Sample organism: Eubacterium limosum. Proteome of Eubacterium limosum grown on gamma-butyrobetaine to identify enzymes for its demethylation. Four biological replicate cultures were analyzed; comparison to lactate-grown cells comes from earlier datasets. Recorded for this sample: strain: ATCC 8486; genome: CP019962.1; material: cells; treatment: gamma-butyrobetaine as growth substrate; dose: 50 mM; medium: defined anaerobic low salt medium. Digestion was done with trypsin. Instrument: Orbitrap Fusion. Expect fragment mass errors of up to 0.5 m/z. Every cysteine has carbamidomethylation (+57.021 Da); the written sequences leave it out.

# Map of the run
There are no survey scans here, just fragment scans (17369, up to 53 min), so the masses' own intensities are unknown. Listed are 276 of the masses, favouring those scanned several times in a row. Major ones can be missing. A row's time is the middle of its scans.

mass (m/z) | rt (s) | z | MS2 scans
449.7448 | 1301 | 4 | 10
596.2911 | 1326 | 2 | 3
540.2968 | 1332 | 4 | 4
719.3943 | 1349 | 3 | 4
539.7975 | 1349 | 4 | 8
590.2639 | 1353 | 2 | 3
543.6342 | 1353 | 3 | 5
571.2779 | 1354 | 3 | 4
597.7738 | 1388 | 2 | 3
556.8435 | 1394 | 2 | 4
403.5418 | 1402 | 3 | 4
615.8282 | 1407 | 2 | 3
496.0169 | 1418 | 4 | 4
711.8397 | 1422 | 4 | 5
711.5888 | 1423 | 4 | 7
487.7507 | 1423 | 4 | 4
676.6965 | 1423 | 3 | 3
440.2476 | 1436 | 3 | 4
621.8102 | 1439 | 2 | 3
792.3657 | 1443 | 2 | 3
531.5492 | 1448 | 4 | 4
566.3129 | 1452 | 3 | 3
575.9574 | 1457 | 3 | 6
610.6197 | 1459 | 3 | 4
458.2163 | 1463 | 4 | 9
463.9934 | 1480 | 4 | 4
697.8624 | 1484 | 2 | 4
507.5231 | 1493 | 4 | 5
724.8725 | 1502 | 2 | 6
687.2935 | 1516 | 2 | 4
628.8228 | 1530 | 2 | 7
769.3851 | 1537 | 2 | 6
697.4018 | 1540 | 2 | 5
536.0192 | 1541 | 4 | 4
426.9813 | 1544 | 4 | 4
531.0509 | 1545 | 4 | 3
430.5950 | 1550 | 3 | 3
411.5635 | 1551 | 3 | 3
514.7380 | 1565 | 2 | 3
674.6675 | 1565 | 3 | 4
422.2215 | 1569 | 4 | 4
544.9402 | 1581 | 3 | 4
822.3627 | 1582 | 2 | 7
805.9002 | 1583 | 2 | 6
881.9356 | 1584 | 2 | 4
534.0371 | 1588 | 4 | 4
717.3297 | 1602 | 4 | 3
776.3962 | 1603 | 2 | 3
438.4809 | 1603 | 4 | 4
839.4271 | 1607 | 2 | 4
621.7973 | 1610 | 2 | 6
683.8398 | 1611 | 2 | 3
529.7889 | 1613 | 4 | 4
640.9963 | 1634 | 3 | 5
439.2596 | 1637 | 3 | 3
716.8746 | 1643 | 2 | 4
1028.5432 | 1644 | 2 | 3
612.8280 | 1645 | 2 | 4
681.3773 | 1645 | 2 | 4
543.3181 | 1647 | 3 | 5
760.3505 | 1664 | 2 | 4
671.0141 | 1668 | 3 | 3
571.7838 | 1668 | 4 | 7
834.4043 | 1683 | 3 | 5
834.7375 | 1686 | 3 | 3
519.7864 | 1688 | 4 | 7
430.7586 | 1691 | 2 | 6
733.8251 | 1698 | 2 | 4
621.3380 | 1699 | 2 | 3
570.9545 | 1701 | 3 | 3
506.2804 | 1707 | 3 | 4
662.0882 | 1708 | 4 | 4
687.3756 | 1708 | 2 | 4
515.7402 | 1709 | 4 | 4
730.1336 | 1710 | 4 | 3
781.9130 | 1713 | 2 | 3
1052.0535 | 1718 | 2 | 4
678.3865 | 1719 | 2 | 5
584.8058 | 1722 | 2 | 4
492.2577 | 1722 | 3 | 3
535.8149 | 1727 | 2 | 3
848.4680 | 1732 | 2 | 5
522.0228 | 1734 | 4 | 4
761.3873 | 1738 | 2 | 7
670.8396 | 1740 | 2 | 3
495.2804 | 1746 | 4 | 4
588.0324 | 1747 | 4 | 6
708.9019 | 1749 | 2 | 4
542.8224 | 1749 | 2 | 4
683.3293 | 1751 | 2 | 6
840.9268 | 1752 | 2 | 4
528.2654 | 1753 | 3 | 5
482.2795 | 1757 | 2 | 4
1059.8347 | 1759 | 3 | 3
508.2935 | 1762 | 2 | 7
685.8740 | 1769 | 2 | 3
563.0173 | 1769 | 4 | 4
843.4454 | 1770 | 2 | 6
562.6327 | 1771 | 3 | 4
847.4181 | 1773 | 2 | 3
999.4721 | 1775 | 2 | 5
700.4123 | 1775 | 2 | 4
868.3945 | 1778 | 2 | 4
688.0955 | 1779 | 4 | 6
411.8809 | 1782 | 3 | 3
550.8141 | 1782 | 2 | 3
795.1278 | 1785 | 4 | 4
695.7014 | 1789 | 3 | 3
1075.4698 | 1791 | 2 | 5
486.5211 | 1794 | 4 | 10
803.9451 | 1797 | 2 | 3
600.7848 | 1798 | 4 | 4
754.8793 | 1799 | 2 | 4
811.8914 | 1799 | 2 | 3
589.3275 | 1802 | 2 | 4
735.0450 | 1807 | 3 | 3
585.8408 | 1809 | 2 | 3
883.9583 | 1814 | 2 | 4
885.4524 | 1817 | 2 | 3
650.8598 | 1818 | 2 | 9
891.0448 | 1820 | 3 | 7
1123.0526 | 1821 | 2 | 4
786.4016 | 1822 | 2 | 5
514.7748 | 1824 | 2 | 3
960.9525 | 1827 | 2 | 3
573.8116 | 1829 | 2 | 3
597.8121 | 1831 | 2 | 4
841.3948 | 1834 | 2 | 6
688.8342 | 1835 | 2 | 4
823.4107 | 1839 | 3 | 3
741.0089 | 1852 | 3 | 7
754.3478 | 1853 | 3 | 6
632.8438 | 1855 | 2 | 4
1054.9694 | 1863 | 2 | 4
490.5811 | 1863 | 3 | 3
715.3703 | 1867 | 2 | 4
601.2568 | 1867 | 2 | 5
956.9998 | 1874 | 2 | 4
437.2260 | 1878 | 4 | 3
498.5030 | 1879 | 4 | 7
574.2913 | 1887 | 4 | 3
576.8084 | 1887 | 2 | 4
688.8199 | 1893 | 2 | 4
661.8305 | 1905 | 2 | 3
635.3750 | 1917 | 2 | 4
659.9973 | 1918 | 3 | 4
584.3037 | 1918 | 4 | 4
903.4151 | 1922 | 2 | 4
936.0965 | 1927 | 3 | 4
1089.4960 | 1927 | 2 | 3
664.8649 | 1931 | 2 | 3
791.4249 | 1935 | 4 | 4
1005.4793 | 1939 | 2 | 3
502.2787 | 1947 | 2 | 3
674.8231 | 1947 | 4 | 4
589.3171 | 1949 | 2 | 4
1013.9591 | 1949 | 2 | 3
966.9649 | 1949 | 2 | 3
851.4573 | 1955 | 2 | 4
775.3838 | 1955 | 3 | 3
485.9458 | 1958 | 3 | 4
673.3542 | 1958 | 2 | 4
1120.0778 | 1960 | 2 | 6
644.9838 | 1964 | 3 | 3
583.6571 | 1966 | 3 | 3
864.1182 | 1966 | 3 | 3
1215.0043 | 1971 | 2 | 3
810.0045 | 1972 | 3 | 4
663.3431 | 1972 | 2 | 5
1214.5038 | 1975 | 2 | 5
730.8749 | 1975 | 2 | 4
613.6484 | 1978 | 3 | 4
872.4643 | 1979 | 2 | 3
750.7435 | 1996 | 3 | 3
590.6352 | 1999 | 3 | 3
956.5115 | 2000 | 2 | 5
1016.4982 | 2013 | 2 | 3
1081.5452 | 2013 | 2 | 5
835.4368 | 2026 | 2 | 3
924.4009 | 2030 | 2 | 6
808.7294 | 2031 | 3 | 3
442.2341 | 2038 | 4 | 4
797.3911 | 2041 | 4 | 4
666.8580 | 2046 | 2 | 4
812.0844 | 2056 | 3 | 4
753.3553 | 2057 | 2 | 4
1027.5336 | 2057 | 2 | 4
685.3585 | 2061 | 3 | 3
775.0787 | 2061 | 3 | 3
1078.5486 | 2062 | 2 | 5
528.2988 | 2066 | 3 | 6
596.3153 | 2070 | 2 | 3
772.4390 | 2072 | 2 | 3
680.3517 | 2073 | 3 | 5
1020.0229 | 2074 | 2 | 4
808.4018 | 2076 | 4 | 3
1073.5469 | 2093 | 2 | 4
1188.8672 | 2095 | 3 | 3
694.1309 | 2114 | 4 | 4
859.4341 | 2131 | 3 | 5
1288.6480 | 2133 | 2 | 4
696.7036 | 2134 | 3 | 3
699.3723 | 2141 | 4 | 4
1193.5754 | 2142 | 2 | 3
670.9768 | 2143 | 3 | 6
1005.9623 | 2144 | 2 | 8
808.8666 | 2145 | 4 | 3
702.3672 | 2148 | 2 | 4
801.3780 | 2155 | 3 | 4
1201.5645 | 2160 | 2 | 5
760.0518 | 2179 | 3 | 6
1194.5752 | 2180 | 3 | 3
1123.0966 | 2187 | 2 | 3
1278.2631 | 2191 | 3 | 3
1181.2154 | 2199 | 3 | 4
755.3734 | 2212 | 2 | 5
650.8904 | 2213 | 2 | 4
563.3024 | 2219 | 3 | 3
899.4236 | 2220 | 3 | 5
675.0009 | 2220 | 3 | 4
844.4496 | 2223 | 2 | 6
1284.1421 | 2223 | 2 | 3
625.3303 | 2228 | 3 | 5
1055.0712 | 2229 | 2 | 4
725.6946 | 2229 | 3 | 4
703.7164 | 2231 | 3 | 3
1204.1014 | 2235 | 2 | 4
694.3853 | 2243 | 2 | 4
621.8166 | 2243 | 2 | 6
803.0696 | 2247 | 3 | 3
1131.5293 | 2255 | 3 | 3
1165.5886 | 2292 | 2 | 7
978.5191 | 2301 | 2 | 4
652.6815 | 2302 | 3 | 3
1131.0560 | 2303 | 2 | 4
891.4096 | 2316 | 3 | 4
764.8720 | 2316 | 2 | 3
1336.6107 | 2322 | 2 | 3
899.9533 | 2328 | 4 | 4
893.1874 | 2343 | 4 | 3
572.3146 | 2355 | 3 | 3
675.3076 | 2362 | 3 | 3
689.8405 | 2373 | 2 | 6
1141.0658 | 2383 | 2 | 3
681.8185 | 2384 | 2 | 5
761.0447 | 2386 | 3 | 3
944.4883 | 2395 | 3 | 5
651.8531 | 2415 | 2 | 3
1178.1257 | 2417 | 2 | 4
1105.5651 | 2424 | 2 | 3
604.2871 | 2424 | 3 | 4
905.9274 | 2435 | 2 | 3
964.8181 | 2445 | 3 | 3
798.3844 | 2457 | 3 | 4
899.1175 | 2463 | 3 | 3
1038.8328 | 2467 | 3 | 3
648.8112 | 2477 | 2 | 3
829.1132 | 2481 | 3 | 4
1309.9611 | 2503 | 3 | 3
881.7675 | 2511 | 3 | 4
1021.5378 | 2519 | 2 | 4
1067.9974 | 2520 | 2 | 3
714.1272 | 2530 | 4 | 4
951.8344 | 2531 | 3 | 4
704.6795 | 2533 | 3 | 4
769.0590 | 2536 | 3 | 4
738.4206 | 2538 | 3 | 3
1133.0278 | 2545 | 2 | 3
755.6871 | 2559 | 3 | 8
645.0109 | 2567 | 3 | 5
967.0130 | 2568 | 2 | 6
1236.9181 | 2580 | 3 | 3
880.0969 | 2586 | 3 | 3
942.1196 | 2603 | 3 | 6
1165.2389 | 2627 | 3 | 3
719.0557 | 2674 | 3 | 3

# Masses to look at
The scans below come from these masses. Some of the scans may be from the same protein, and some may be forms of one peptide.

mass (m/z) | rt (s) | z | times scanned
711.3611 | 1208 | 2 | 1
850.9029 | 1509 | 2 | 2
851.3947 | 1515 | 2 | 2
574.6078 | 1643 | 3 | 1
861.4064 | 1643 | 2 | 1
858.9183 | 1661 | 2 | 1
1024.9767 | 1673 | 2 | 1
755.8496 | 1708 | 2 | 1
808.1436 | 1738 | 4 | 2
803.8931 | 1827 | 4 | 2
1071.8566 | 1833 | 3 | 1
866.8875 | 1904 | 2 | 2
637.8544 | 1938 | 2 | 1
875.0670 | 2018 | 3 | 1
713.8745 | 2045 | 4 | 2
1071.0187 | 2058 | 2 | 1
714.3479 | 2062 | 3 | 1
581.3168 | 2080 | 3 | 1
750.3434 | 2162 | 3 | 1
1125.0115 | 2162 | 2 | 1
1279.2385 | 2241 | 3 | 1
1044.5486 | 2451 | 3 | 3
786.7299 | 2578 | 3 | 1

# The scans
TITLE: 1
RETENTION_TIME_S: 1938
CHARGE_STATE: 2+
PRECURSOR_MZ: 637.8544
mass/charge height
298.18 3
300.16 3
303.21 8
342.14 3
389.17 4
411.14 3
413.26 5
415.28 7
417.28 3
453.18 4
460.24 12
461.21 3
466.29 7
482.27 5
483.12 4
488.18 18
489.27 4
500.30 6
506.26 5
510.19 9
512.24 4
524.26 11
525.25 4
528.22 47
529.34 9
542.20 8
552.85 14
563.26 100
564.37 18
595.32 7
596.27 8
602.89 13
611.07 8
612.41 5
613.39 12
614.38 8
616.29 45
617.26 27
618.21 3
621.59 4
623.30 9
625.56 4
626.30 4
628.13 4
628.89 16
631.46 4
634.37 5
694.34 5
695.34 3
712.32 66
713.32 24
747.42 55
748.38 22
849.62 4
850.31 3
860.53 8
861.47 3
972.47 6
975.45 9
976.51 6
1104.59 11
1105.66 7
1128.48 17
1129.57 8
Matched peaks: y3 303.21; y4 466.29; y5 563.26; y6 634.37; y7 747.42; y8 860.53; y9 975.45; y9²⁺ 488.18; y10 1104.59; y10²⁺ 552.85; b3 300.16; b4 415.28; b5 528.22; b7 712.32; b9 972.47; b11 1128.48; b5-H2O 510.19; b6-H2O 623.30; b7-H2O 694.34; a5 500.30; p-H2O²⁺ 628.89; b5 13C 529.34; y5 13C 564.37; b7-H2O 13C 695.34; b7 13C 713.32; y7 13C 748.38; y8 13C 861.47; y9 13C 976.51; y10 13C 1105.66; b11 13C 1129.57
Plausible peptides:
1. AVEDLLAPYGVK (high)
Protein: Phosphoribosylformylglycinamidine cyclo-ligase (purM, A0AAC9QVI8)

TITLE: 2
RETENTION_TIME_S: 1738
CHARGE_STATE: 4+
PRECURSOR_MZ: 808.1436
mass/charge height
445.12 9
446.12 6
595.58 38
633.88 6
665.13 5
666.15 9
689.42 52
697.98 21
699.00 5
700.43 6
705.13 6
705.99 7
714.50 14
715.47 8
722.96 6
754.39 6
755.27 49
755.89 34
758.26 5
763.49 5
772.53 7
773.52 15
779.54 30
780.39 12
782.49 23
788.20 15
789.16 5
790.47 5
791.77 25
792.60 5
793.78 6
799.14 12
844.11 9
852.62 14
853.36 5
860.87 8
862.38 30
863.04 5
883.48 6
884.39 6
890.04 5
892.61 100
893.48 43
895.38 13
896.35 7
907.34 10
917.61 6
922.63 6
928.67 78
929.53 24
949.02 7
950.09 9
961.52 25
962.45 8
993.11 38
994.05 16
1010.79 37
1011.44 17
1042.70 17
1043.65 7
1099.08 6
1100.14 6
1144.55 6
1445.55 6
Matched peaks: y10²⁺ 633.88; y12²⁺ 697.98; y13²⁺ 779.54; y14²⁺ 844.11; y15²⁺ 892.61; y15³⁺ 595.58; y17²⁺ 993.11; y18²⁺ 1042.70; y19²⁺ 1099.08; y22³⁺ 852.62; y23³⁺ 895.38; y24³⁺ 928.67; y25³⁺ 961.52; y26³⁺ 1010.79; b4 445.12; b7 788.20; b10 1144.55; b12²⁺ 666.15; b13²⁺ 722.96; b16²⁺ 917.61; y6-H2O 773.52; y15-H2O²⁺ 883.48; b7 13C 789.16
Plausible peptides:
1. TPFVVEDDKIVSNPEYGATM[Oxidation]INTEKEER at M+2 (high)
Protein: Uncharacterized protein (B2M23_08210, A0AAC9QTC2)

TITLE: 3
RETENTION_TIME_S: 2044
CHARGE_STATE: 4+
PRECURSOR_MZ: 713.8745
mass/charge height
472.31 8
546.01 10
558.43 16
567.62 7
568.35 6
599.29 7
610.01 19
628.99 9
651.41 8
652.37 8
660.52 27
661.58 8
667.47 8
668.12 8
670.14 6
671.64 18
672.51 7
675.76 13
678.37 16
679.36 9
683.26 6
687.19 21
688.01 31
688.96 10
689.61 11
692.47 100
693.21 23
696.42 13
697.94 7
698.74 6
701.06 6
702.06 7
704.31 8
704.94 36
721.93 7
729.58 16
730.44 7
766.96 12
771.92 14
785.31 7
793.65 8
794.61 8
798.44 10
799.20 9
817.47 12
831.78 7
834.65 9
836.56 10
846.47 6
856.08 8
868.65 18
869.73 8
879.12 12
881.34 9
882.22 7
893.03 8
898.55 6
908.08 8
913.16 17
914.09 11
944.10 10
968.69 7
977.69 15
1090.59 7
Matched peaks: y4 472.31; y8 846.47; y10 1090.59; y10²⁺ 546.01; y12²⁺ 660.52; y14²⁺ 798.44; y15²⁺ 856.08; y18²⁺ 977.69; b7 785.31; b8 898.55; b12²⁺ 628.99; b14²⁺ 766.96; b15²⁺ 817.47; y6 or b19³⁺ 688.01; b16²⁺ or b8-NH3 881.34
Plausible peptides:
1. EKVEALDLGADDYITKPFGTSELLAR at M+1 (high)
Protein: Stage 0 sporulation protein A homolog (B2M23_14990, A0AAC9W3Y2)

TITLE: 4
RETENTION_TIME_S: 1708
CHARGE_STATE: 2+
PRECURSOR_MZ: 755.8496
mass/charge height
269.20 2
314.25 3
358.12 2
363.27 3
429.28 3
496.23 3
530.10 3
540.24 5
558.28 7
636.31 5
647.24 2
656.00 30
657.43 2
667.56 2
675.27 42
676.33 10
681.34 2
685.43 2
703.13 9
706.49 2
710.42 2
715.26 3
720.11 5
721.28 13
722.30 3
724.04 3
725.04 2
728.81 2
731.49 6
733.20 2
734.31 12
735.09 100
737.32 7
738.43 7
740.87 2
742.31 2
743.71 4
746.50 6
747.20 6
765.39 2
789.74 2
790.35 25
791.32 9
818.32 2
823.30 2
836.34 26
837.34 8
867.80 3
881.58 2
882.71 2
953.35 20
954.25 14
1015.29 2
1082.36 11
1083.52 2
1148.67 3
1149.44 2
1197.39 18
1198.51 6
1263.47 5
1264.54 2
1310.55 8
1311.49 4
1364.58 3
Matched peaks: y3 363.27; y6 675.27; y7 790.35; y8 953.35; y9 1082.36; y10 1197.39; y11 1310.55; y11²⁺ 656.00; b3 314.25; b4 429.28; b5 558.28; b6 721.28; b7 836.34; b11 1263.47; b12 1364.58; b5-H2O 540.24; b7-H2O 818.32; b6-H2O or y12-H2O²⁺ 703.13; y6 13C 676.33; b6 13C 722.30; y7 13C 791.32; b7 13C 837.34; y8 13C 954.25; y9 13C 1083.52; y10 13C 1198.51; b11 13C 1264.54; y11 13C 1311.49
Plausible peptides:
1. SILDEYDPSQDTK (high)
Protein: Uncharacterized protein (B2M23_08210, A0AAC9QTC2)

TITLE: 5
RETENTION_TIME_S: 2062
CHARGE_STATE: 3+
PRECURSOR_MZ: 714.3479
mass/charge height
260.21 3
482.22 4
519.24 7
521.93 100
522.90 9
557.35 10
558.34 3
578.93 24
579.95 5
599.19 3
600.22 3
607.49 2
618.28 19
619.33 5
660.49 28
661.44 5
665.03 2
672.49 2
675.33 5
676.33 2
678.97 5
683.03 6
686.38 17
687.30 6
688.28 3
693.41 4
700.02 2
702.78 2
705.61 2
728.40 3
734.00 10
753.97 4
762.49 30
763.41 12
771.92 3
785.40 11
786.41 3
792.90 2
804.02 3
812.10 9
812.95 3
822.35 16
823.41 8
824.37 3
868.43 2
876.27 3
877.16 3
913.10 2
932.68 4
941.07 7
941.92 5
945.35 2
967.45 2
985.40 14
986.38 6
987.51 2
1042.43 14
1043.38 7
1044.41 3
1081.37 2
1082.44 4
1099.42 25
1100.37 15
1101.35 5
Matched peaks: y2 260.21; y5 557.35; y6 686.38; y7 785.40; y8 945.35; y9 1042.43; y9²⁺ 521.93; y10²⁺ 578.93; y11²⁺ 660.49; y12²⁺ 734.00; y13²⁺ 762.49; y14²⁺ 812.10; y16²⁺ 941.07; b4 519.24; b5 618.28; b6 675.33; b7 822.35; b8 985.40; b9 1099.42; b12²⁺ 728.40; b13²⁺ 792.90; b8-H2O 967.45; b9-NH3 1082.44; y5 13C 558.34; b5 13C 619.33; b6 13C 676.33; y6 13C 687.30; y7 13C 786.41; b7 13C 823.41; b8 13C 986.38; y9 13C 1043.38; b9 13C 1100.37
Plausible peptides:
1. FIEEVGFYNPCVEPAELK (high)
Protein: Small ribosomal subunit protein bS16 (rpsP, A0AAC9W423)

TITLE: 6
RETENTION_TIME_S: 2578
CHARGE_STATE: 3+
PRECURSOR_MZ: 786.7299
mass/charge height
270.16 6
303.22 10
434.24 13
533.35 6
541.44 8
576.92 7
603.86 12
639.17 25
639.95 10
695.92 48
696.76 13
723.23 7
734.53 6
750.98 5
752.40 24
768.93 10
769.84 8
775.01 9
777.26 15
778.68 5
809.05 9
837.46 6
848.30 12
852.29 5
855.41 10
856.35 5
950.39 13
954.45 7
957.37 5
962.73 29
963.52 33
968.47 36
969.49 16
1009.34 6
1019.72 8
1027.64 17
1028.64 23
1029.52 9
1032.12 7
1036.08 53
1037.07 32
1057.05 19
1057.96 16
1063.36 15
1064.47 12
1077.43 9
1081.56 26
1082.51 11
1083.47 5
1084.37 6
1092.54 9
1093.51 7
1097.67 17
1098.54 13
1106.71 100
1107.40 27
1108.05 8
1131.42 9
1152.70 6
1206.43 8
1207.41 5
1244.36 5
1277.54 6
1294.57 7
Matched peaks: y3 303.22; y4 434.24; y5 533.35; y7 777.26; y8 848.30; y10 1077.43; y11 1206.43; y11²⁺ 603.86; y12 1277.54; y12²⁺ 639.17; y13²⁺ 695.92; y14²⁺ 752.40; y15²⁺ 809.05; y19²⁺ 1036.08; y20²⁺ 1092.54; b8 855.41; b9 968.47; b10 1081.56; b10²⁺ 541.44; b11 1152.70; b11²⁺ 576.92; b19²⁺ 1028.64; b20²⁺ 1057.05; b21²⁺ 1106.71; b3-H2O 270.16; b8-H2O 837.46; b9-H2O 950.39; b19-H2O²⁺ 1019.72; b21-H2O²⁺ 1097.67; b8 13C 856.35; b9 13C 969.49; b10 13C 1082.51; y11 13C 1207.41
Plausible peptides:
1. SSLPDELLIIAEDNADEVMGVK (high)
Protein: Glutamine amidotransferase (B2M23_15450, A0AAC9QW64)

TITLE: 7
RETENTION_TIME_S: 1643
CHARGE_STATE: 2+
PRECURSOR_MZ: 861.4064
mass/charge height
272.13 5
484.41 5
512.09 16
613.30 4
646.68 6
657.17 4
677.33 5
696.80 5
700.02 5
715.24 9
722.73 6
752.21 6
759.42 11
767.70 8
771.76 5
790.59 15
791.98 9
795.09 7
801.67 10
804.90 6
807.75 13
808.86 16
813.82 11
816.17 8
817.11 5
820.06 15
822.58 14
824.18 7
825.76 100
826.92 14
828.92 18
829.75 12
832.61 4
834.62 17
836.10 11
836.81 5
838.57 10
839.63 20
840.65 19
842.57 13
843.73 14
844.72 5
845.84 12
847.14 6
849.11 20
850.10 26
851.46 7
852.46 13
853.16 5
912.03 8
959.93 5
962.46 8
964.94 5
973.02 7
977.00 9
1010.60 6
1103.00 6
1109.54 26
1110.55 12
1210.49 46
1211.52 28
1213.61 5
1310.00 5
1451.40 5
Matched peaks: y2 272.13; y10 1109.54; y11 1210.49; b5 512.09; b6 613.30; p-H2O²⁺ 852.46; y10 13C 1110.55; y11 13C 1211.52
Plausible peptides:
1. GMSHVTGGGFYENIPR (fairly high)
Protein: Phosphoribosylformylglycinamidine cyclo-ligase (purM, A0AAC9QVI8)

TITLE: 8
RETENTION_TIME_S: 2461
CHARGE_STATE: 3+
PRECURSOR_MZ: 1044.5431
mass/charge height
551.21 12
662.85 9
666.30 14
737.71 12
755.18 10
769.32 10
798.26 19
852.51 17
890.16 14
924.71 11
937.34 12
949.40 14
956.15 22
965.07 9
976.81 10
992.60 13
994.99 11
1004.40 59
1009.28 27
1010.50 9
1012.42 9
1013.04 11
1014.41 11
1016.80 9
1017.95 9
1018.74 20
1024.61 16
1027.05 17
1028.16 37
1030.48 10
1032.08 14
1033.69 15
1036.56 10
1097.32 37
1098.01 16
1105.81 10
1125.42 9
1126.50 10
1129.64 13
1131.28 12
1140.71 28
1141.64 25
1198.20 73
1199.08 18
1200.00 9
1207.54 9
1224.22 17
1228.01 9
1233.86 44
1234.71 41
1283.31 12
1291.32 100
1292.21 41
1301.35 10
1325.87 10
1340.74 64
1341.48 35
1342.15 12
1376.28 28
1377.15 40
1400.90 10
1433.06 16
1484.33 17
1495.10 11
Matched peaks: y18²⁺ 1004.40; y20²⁺ 1097.32; y21²⁺ 1140.71; y22²⁺ 1198.20; y23²⁺ 1233.86; y24²⁺ 1291.32; y25²⁺ 1340.74; y26²⁺ 1376.28; y27²⁺ 1433.06; b6 551.21; b7 666.30; b9 852.51; b25²⁺ 1283.31; y9-NH3 992.60; b11-NH3 1036.56
Plausible peptides:
1. GPILAVDADSNAN[Deamidated]LNEVLGEEVELTIGHIK (low)
2. GPILAVDADSN[Deamidated]ANLNEVLGEEVELTIGHIK (very low)
3. GPILAVDADSNANLN[Deamidated]EVLGEEVELTIGHIK (very low)
Protein: AAA family ATPase (B2M23_08370, A0AAC9QU19)

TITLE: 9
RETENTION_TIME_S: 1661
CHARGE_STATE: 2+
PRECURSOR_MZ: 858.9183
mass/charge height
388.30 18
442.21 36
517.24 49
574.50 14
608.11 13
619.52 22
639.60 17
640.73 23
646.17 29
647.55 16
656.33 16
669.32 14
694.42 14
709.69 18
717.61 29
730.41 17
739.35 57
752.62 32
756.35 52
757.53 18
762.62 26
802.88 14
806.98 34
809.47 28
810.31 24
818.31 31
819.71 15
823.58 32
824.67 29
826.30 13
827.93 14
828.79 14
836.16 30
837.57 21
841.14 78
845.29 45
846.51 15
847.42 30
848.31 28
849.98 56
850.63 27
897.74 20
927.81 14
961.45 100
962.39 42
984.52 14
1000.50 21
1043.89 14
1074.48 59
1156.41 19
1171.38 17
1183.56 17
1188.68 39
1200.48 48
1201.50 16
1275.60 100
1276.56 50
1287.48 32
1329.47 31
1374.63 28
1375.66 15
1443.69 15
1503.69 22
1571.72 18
Matched peaks: y3 388.30; y4 517.24; y5 646.17; y8 961.45; y9 1074.48; y10 1188.68; y11 1275.60; y12 1374.63; y13 1503.69; y13²⁺ 752.62; b4 442.21; b7 756.35; b9 1000.50; b11 1200.48; b12 1329.47; b7-NH3 739.35; b11-NH3 1183.56; p-H2O²⁺ 849.98; b7 13C 757.53; y8 13C 962.39; b11 13C 1201.50; y11 13C 1276.56; y12 13C 1375.66
Plausible peptides:
1. NVEVSNIDEAEELQK (high)
Protein: Arsenical pump-driving ATPase (arsA, A0AAC9W297)

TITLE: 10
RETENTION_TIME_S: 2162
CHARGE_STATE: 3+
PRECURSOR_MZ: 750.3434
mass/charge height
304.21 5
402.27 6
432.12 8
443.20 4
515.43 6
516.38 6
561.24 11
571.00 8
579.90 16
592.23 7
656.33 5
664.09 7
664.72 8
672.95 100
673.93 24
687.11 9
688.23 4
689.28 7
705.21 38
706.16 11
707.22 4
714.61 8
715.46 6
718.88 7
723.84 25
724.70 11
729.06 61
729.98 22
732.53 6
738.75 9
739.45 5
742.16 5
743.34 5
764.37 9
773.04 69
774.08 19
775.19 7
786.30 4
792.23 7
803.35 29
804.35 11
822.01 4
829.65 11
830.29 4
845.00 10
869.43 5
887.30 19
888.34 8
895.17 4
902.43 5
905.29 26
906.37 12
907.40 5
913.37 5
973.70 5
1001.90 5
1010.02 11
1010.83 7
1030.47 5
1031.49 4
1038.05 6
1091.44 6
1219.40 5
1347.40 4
Matched peaks: y2 304.21; y3 432.12; y4 561.24; y5 689.28; y6 803.35; y6²⁺ 402.27; y7 902.43; y8 1030.47; y9²⁺ 579.90; y10²⁺ 672.95; y11²⁺ 729.06; y12²⁺ 773.04; y13²⁺ 829.65; y14²⁺ 895.17; y16²⁺ 1010.02; b5 592.23; b6 705.21; b7 792.23; b8 905.29; b9 1091.44; b10 1219.40; b11 1347.40; b12²⁺ 723.84; b14²⁺ 845.00; b17²⁺ 1038.05; y6-NH3 786.30; b6-H2O 687.11; b8-H2O 887.30; b6-H2O 13C 688.23; b6 13C 706.16; y6 13C 804.35; b8-H2O 13C 888.34; b8 13C 906.37; y8 13C 1031.49
Plausible peptides:
1. TEDDMLSIWQQVNQEQER (high)
Protein: Uncharacterized protein (B2M23_08210, A0AAC9QTC2)

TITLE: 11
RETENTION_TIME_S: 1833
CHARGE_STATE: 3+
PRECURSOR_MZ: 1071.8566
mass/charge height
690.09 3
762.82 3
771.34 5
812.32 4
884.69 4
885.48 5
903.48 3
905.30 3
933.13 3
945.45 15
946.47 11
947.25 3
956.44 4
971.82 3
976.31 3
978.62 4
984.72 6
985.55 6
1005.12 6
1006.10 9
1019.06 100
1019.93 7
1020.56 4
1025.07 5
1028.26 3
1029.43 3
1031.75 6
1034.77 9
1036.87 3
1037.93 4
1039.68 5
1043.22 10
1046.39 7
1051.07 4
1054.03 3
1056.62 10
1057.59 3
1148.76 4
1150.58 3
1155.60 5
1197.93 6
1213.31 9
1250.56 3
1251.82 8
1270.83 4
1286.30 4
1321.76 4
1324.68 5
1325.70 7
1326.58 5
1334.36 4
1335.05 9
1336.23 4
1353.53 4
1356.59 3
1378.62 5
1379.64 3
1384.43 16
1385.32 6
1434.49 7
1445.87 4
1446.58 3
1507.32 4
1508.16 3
Matched peaks: y7 905.30; y10 1250.56; y11 1321.76; y12 1378.62; y18²⁺ 1034.77; y20²⁺ 1155.60; y21²⁺ 1213.31; y23²⁺ 1335.05; y24²⁺ 1384.43; b8 903.48; y12 13C 1379.64
Plausible peptides:
1. TPFVVEDDKIVSN[Deamidated]PEYGATMINTEKEER at M+1 (medium)
2. TPFVVEDDKIVSNPEYGATMINTEKEER at M+2 (very low)
Protein: Uncharacterized protein (B2M23_08210, A0AAC9QTC2)

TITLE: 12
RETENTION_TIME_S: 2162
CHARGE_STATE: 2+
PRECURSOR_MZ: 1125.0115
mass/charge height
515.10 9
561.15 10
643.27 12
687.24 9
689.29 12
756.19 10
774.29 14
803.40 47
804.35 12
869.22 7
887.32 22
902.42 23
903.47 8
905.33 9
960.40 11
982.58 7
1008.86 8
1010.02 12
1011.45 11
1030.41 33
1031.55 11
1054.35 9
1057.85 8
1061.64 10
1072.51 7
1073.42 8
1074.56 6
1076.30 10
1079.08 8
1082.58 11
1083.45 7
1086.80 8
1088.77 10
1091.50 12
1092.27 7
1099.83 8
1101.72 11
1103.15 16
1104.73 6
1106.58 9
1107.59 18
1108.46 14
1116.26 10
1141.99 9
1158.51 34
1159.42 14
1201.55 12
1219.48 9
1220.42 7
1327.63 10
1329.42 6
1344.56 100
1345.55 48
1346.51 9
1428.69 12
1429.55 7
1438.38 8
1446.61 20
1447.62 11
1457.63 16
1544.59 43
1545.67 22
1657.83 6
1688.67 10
The same neutral mass as scan 10, at another charge and at about the same time. Shared peaks include that scan's b9, b10, y4, y5, y6, y7, y8 and y16²⁺.
Matched peaks: y4 561.15; y5 689.29; y6 803.40; y7 902.42; y8 1030.41; y9 1158.51; y10 1344.56; y11 1457.63; y12 1544.59; y13 1657.83; y16²⁺ 1010.02; b8 905.33; b9 1091.50; b10 1219.48; b12 1446.61; b14 1688.67; b6-H2O 687.24; b7-H2O 774.29; b8-H2O 887.32; b9-H2O 1073.42; b10-H2O 1201.55; b11-H2O 1329.42; b12-H2O 1428.69; p-H2O²⁺ 1116.26; y6 13C 804.35; y7 13C 903.47; y8 13C 1031.55; y9 13C 1159.42; b10 13C 1220.42; y10 13C 1345.55; b12 13C 1447.62; y12 13C 1545.67
Plausible peptides:
1. TEDDMLSIWQQVNQEQER (high)
Protein: Uncharacterized protein (B2M23_08210, A0AAC9QTC2)

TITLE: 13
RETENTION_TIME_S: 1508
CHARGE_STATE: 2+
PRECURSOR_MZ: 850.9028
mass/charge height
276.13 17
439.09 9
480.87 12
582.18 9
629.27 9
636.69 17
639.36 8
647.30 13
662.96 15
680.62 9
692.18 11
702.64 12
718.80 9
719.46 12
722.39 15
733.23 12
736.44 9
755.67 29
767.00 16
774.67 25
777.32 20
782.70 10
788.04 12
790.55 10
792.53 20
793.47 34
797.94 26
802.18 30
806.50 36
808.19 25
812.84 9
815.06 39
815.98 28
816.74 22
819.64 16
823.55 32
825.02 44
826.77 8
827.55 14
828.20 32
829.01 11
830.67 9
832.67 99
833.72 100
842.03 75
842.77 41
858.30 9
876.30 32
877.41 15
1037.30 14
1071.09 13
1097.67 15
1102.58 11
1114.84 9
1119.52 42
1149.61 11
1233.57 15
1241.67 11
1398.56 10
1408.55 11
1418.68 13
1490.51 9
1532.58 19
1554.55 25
Matched peaks: y2 276.13; y5 647.30; y8 876.30; y10 1119.52; y13 1418.68; y14 1532.58; y14²⁺ 767.00; y15²⁺ 815.06; b6 582.18; b8 825.02; b15 1554.55; y5-H2O 629.27; y8-H2O 858.30; y15-H2O²⁺ 806.50; b8-NH3 808.19; b11-NH3 1037.30; b14-NH3 1408.55; p-H2O²⁺ 842.03; p-NH3²⁺ 842.77; y8 13C 877.41
Plausible peptides:
1. APNGELNEGTAEEIEK (high)
Protein: AAA family ATPase (B2M23_08370, A0AAC9QU19)

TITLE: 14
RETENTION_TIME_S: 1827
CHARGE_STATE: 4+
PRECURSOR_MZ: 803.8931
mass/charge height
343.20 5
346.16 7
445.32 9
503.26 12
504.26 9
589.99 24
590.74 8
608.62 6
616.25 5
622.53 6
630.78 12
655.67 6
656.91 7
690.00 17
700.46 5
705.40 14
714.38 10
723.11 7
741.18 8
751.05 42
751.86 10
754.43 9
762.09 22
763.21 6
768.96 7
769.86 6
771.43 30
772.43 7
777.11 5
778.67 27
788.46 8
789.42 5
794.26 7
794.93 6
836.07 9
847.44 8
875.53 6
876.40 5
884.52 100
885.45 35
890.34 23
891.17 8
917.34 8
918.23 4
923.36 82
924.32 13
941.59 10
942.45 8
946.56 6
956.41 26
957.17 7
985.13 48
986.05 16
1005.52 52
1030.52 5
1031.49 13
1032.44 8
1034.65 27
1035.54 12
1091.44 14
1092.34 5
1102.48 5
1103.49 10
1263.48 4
Matched peaks: y15²⁺ 884.52; y15³⁺ 589.99; y16²⁺ 941.59; y17²⁺ 985.13; y18²⁺ 1034.65; y19²⁺ 1091.44; y22³⁺ 847.44; y23³⁺ 890.34; y24³⁺ 923.36; y25³⁺ 956.41; y26³⁺ 1005.52; b3 346.16; b4 445.32; b7 788.46; b9 1031.49; b13²⁺ 723.11; y12²⁺ or y18³⁺ 690.00; b14²⁺ or y13²⁺ 771.43; y14²⁺ or b15²⁺ 836.07; b16²⁺ or y24-H2O³⁺ 917.34; b7 13C 789.42; b9 13C 1032.44
Plausible peptides:
1. TPFVVEDDKIVSNPEYGATMINTEKEER at M+1 (high)
Protein: Uncharacterized protein (B2M23_08210, A0AAC9QTC2)

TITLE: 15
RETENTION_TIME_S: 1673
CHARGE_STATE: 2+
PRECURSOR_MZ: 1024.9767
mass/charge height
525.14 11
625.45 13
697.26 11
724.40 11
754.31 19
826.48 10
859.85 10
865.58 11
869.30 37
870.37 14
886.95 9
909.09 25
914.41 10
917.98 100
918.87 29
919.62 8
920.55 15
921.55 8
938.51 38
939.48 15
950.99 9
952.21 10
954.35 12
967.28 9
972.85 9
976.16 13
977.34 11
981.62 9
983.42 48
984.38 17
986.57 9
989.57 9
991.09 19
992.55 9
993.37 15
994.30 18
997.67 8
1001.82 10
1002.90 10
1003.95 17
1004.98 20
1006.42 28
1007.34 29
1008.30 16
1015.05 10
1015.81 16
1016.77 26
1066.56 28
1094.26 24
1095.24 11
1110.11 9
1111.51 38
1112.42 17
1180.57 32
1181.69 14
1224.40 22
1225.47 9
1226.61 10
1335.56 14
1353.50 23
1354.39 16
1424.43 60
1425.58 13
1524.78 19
Matched peaks: y5 525.14; y7 697.26; y8 754.31; y9 869.30; y10 983.42; y11 1111.51; y12 1224.40; y13 1353.50; y14 1424.43; y18²⁺ 917.98; b6 625.45; b9 938.51; b10 1066.56; b11 1180.57; b15 1524.78; b9-H2O 920.55; y13-H2O or b13-NH3 1335.56; p-H2O²⁺ 1015.81; y9 13C 870.37; b9-H2O 13C 921.55; b9 13C 939.48; y10 13C 984.38; y11 13C 1112.42; b11 13C 1181.69; y12 13C 1225.47; y13 13C 1354.39; y14 13C 1425.58
Plausible peptides:
1. LTPEAIAEIQNN[Deamidated]GGDSSM[Oxidation]GK (fairly high)
Protein: Uncharacterized protein (B2M23_08210, A0AAC9QTC2)

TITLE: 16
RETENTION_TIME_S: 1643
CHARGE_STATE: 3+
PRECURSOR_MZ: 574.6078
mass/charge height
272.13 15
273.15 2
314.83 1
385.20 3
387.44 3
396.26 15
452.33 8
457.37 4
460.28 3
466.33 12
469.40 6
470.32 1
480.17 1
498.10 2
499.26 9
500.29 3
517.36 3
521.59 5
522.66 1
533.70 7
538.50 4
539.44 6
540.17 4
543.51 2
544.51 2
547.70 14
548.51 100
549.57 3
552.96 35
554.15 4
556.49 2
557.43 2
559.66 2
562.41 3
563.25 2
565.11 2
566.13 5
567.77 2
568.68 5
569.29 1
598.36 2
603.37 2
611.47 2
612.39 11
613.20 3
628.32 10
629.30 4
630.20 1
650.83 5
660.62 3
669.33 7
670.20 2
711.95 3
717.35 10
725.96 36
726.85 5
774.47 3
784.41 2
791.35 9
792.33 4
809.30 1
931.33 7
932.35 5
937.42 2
Matched peaks: y2 272.13; y3 385.20; y4 499.26; y5 628.32; y6 791.35; y6²⁺ 396.26; b9 784.41; b10 931.33; b10²⁺ 466.33; b11²⁺ 547.70; b12²⁺ 612.39; b13²⁺ 669.33; b14²⁺ 725.96; y4 13C 500.29; y5 13C 629.30; y6 13C 792.33; b10 13C 932.35
Plausible peptides:
1. GMSHVTGGGFYENIPR (high)
Protein: Phosphoribosylformylglycinamidine cyclo-ligase (purM, A0AAC9QVI8)

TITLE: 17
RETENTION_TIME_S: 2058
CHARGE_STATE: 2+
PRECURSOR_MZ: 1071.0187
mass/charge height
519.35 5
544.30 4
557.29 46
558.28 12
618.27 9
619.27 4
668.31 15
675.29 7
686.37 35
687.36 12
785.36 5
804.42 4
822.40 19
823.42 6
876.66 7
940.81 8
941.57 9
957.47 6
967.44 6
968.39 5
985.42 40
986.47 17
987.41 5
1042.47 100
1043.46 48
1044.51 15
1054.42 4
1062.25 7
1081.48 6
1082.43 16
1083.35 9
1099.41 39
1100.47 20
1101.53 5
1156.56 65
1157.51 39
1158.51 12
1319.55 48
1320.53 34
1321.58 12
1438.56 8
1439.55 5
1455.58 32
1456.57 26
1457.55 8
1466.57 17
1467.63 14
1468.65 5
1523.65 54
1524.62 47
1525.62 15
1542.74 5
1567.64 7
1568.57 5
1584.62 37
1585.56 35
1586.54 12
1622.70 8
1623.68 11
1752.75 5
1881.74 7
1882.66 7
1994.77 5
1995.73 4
The same neutral mass as scan 5, in a different charge state and at about the same time. Shared peaks include that scan's b7, b8, b9, y5, y6, y7, y9 and y16²⁺.
Matched peaks: y5 557.29; y6 686.37; y7 785.36; y9 1042.47; y10 1156.56; y11 1319.55; y12 1466.57; y13 1523.65; y14 1622.70; y15²⁺ 876.66; y16²⁺ 940.81; b4 519.35; b5 618.27; b6 675.29; b7 822.40; b8 985.42; b9 1099.41; b12 1455.58; b13 1584.62; b15 1752.75; b16 1881.74; b17 1994.77; y6-H2O 668.31; b7-H2O 804.42; b8-H2O 967.44; b9-H2O 1081.48; b9-NH3 1082.43; b12-NH3 1438.56; b13-NH3 1567.64; a8 957.47; y5 13C 558.28; b5 13C 619.27; y6 13C 687.36; b7 13C 823.42; b8 13C 986.47; y9 13C 1043.46; b9-NH3 13C 1083.35; b9 13C 1100.47; y10 13C 1157.51; y11 13C 1320.53; b12-NH3 13C 1439.55; b12 13C 1456.57; y12 13C 1467.63; y13 13C 1524.62; b13-NH3 13C 1568.57; b13 13C 1585.56; b16 13C 1882.66; b17 13C 1995.73
Plausible peptides:
1. FIEEVGFYNPCVEPAELK (high)
Protein: Small ribosomal subunit protein bS16 (rpsP, A0AAC9W423)

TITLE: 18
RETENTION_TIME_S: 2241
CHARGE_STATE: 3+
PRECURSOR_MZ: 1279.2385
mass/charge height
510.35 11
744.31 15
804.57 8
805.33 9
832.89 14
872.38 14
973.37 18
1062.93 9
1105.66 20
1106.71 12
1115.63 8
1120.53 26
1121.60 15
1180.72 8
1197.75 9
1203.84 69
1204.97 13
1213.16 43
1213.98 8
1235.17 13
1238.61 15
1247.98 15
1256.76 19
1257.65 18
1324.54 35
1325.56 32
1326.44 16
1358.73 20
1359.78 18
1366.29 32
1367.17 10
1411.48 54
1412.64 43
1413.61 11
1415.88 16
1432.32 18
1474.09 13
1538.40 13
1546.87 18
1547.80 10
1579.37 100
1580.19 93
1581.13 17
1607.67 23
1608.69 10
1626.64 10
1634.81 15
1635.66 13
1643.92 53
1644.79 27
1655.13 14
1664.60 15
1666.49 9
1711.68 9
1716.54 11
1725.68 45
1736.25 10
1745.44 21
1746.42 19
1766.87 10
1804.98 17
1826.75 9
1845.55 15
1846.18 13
Matched peaks: y4 510.35; y6 744.31; y7 872.38; y8 973.37; y9 1120.53; y11 1324.54; y12 1411.48; y14 1607.67; y15 1664.60; y15²⁺ 832.89; y19²⁺ 1062.93; y24²⁺ 1366.29; y25²⁺ 1415.88; y28²⁺ 1579.37; y29²⁺ 1643.92; y30²⁺ 1725.68; b15 1711.68; b16 1826.75; b22²⁺ 1213.16; b23²⁺ 1256.76; b25²⁺ 1358.73; b26²⁺ 1432.32; b28²⁺ 1546.87; b31²⁺ 1745.44; b33²⁺ 1845.55; y29-H2O²⁺ 1634.81; y31-H2O²⁺ 1766.87; b31-H2O²⁺ 1736.25; y9 13C 1121.60; y11 13C 1325.56; y12 13C 1412.64; y14 13C 1608.69
Plausible peptides:
1. DIGTYEPTEVKEDFSDEDTGPVSGFFTQSFYAEK (high)
Protein: Uncharacterized protein (B2M23_08210, A0AAC9QTC2)

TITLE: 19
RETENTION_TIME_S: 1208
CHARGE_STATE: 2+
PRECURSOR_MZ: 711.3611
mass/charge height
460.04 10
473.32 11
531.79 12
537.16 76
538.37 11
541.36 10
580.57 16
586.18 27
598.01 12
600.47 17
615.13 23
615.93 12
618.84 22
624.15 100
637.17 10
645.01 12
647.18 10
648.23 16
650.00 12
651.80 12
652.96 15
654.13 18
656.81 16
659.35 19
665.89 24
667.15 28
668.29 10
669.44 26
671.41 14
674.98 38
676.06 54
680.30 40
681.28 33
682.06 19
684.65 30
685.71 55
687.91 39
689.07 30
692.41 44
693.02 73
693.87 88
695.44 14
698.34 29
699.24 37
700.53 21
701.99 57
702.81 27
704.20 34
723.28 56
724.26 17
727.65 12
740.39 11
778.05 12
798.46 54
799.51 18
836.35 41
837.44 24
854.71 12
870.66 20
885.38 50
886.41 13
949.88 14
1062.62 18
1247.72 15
Matched peaks: y4 537.16; y5 624.15; y6 723.28; y7 836.35; y9 1062.62; y9²⁺ 531.79; b4 473.32; b5 586.18; b6 699.24; b7 798.46; b8 885.38; p-H2O²⁺ 701.99; y6 13C 724.26; b7 13C 799.51; y7 13C 837.44; b8 13C 886.41
Plausible peptides:
1. MDILLLVSDCSR (high)
Protein: AAA family ATPase (B2M23_08370, A0AAC9QU19)

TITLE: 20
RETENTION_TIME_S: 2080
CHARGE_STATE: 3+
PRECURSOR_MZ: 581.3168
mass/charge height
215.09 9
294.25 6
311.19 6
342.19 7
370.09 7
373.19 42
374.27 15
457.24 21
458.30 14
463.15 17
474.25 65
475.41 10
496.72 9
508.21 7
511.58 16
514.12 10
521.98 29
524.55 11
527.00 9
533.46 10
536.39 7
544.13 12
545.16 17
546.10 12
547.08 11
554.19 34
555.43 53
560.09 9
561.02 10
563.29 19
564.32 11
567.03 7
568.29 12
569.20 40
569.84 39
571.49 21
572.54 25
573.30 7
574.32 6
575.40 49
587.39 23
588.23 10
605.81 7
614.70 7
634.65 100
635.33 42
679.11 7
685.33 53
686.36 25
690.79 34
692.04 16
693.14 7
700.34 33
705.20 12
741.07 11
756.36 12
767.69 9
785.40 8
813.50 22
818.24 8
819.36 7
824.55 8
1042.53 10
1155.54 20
Matched peaks: y3 373.19; y4 474.25; y5 587.39; y5²⁺ 294.25; y6 700.34; y12²⁺ 614.70; b2 215.09; b4 457.24; b5 514.12; b8 785.40; b11 1042.53; b11²⁺ 521.98; b12 1155.54; b13²⁺ 634.65; b14²⁺ 685.33; y12-H2O²⁺ 605.81; b12-H2O²⁺ 569.20; p-H2O³⁺ 575.40; y3 13C 374.27; y4 13C 475.41; y5 13C 588.23
Plausible peptides:
1. VDELGGTLGEALLTPTR (high)
Protein: Phosphoribosylformylglycinamidine cyclo-ligase (purM, A0AAC9QVI8)

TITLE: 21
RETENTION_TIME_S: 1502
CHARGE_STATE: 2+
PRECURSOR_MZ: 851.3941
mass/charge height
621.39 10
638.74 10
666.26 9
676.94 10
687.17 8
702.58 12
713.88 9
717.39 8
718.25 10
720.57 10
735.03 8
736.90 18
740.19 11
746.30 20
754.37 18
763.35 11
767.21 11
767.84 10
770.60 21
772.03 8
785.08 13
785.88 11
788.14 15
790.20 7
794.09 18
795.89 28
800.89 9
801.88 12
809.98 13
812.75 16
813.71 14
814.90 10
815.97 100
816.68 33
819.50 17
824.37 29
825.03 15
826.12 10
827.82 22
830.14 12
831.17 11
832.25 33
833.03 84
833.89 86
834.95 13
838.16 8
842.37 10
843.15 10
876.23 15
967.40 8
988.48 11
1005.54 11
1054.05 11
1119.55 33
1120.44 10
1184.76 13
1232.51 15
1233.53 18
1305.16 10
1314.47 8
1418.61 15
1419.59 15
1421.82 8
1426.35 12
Compared with scan 13, this peptide measures about 0.98 Da heavier. Shared peaks include that scan's y8, y10 and y13.
Matched peaks: y6 718.25; y7 819.50; y8 876.23; y9 1005.54; y10 1119.55; y11 1232.51; y13 1418.61; y15²⁺ 815.97; b10-NH3 967.40; p-H2O²⁺ 842.37; y10 13C 1120.44; y13 13C 1419.59
Plausible peptides:
1. APN[Deamidated]GELNEGTAEEIEK (fairly high)
2. APNGELN[Deamidated]EGTAEEIEK (very low)
Protein: AAA family ATPase (B2M23_08370, A0AAC9QU19)

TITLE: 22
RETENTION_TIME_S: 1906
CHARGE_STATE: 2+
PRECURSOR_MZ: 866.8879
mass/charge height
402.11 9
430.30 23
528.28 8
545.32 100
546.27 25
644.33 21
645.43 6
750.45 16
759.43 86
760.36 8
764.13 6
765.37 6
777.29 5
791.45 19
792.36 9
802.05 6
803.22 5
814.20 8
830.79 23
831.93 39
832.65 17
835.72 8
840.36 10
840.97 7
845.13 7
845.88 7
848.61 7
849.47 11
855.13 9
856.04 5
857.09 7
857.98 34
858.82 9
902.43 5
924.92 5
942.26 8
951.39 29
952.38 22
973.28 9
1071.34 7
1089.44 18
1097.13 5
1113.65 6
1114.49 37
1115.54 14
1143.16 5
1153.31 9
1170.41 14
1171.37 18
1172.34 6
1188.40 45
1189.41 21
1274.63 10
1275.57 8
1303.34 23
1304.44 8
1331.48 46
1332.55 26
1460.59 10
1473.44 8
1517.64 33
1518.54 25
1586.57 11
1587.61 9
Matched peaks: y4 430.30; y5 545.32; y6 644.33; y7 791.45; y8 951.39; y9 1114.49; y10 1274.63; y11 1331.48; y12 1460.59; y13 1517.64; y13²⁺ 759.43; b4 402.11; b8 942.26; b9 1089.44; b10 1188.40; b11 1303.34; b13 1473.44; b14 1586.57; y5-NH3 528.28; y13-H2O²⁺ 750.45; b7-H2O 764.13; b9-H2O 1071.34; b10-H2O 1170.41; b10-NH3 1171.37; p-H2O²⁺ 857.98; y5 13C 546.27; y6 13C 645.43; y7 13C 792.36; y8 13C 952.38; y9 13C 1115.54; b10-NH3 13C 1172.34; b10 13C 1189.41; y10 13C 1275.57; b11 13C 1304.44; y11 13C 1332.55; y13 13C 1518.54; b14 13C 1587.61
Plausible peptides:
1. SQGEGCYCFVN[Deamidated]GLLK (high)
Protein: AAA family ATPase (B2M23_08370, A0AAC9QU19)

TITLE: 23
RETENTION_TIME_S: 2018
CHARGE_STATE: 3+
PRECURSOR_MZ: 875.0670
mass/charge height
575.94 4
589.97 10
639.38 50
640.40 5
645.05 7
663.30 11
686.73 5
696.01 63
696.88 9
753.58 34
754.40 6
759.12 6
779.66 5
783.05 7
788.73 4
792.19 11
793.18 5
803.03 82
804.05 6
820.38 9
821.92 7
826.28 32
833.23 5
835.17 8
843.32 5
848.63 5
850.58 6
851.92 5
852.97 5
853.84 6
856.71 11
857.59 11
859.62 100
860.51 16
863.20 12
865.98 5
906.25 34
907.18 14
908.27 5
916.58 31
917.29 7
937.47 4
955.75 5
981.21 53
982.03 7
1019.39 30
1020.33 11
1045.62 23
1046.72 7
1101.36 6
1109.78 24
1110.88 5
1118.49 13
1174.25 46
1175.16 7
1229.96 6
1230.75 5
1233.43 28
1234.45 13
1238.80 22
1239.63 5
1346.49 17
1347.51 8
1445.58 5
Matched peaks: y5 663.30; y6 792.19; y7 906.25; y8 1019.39; y9 1118.49; y10 1233.43; y11 1346.49; y12 1445.58; b10²⁺ 589.97; b11²⁺ 639.38; b12²⁺ 696.01; b13²⁺ 753.58; b14²⁺ 803.03; b15²⁺ 859.62; b16²⁺ 916.58; b17²⁺ 981.21; b18²⁺ 1045.62; b19²⁺ 1109.78; b20²⁺ 1174.25; b21²⁺ 1238.80; b21³⁺ 826.28; y9-NH3 1101.36; b12-H2O²⁺ 686.73; y6 13C 793.18; y7 13C 907.18; y8 13C 1020.33; y10 13C 1234.45; y11 13C 1347.51
Plausible peptides:
1. HPEAEEEDKIVLDVLNEEQEEE (high)
Protein: HTH marR-type domain-containing protein (B2M23_09285, A0AAC9QU13)

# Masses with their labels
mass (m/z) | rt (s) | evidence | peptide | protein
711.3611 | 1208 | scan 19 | MDILLLVSDCSR | AAA family ATPase (A0AAC9QU19)
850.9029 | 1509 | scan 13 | APNGELNEGTAEEIEK | AAA family ATPase (A0AAC9QU19)
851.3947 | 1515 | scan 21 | APN[Deamidated]GELNEGTAEEIEK (site uncertain) | AAA family ATPase (A0AAC9QU19)
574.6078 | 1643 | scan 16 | GMSHVTGGGFYENIPR | purM
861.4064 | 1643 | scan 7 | GMSHVTGGGFYENIPR | purM
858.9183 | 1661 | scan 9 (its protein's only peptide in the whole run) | NVEVSNIDEAEELQK | arsA (rests on one peptide)
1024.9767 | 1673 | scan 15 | LTPEAIAEIQNN[Deamidated]GGDSSM[Oxidation]GK | Uncharacterized protein (A0AAC9QTC2)
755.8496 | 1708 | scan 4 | SILDEYDPSQDTK | Uncharacterized protein (A0AAC9QTC2)
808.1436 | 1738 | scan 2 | TPFVVEDDKIVSNPEYGATM[Oxidation]INTEKEER at M+2 | Uncharacterized protein (A0AAC9QTC2)
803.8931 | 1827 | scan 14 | TPFVVEDDKIVSNPEYGATMINTEKEER at M+1 | Uncharacterized protein (A0AAC9QTC2)
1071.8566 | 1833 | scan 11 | TPFVVEDDKIVSN[Deamidated]PEYGATMINTEKEER at M+1 (uncertain) | Uncharacterized protein (A0AAC9QTC2)
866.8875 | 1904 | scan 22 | SQGEGCYCFVN[Deamidated]GLLK | AAA family ATPase (A0AAC9QU19)
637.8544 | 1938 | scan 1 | AVEDLLAPYGVK | purM
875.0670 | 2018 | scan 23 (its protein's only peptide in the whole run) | HPEAEEEDKIVLDVLNEEQEEE | HTH marR-type domain-containing protein (A0AAC9QU13) (rests on one peptide)
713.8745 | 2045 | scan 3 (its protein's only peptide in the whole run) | EKVEALDLGADDYITKPFGTSELLAR at M+1 | Stage 0 sporulation protein A homolog (A0AAC9W3Y2) (rests on one peptide)
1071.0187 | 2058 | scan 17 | FIEEVGFYNPCVEPAELK | rpsP
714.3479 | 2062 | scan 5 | FIEEVGFYNPCVEPAELK | rpsP
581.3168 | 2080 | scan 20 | VDELGGTLGEALLTPTR | purM
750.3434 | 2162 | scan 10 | TEDDMLSIWQQVNQEQER | Uncharacterized protein (A0AAC9QTC2)
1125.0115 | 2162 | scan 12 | TEDDMLSIWQQVNQEQER | Uncharacterized protein (A0AAC9QTC2)
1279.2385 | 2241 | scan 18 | DIGTYEPTEVKEDFSDEDTGPVSGFFTQSFYAEK | Uncharacterized protein (A0AAC9QTC2)
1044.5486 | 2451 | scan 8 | GPILAVDADSNAN[Deamidated]LNEVLGEEVELTIGHIK (site uncertain) | AAA family ATPase (A0AAC9QU19)
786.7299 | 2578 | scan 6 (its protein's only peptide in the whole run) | SSLPDELLIIAEDNADEVMGVK | Glutamine amidotransferase (A0AAC9QW64) (rests on one peptide)

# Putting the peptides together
- Scans 1, 7, 16 and 20: 3 peptides of Phosphoribosylformylglycinamidine cyclo-ligase (purM, A0AAC9QVI8). These scans cover residues 211-227 and 232-259 of its 342 residues.
- Scans 2, 4, 10, 11, 12, 14, 15 and 18: 5 peptides of Uncharacterized protein (B2M23_08210, A0AAC9QTC2). These scans cover residues 257-289, 296-329 and 382-427 of its 572 residues.
- Scans 8, 13, 19, 21 and 22: 4 peptides of AAA family ATPase (B2M23_08370, A0AAC9QU19). These scans cover residues 32-61, 106-120, 152-163 and 193-208 of its 256 residues.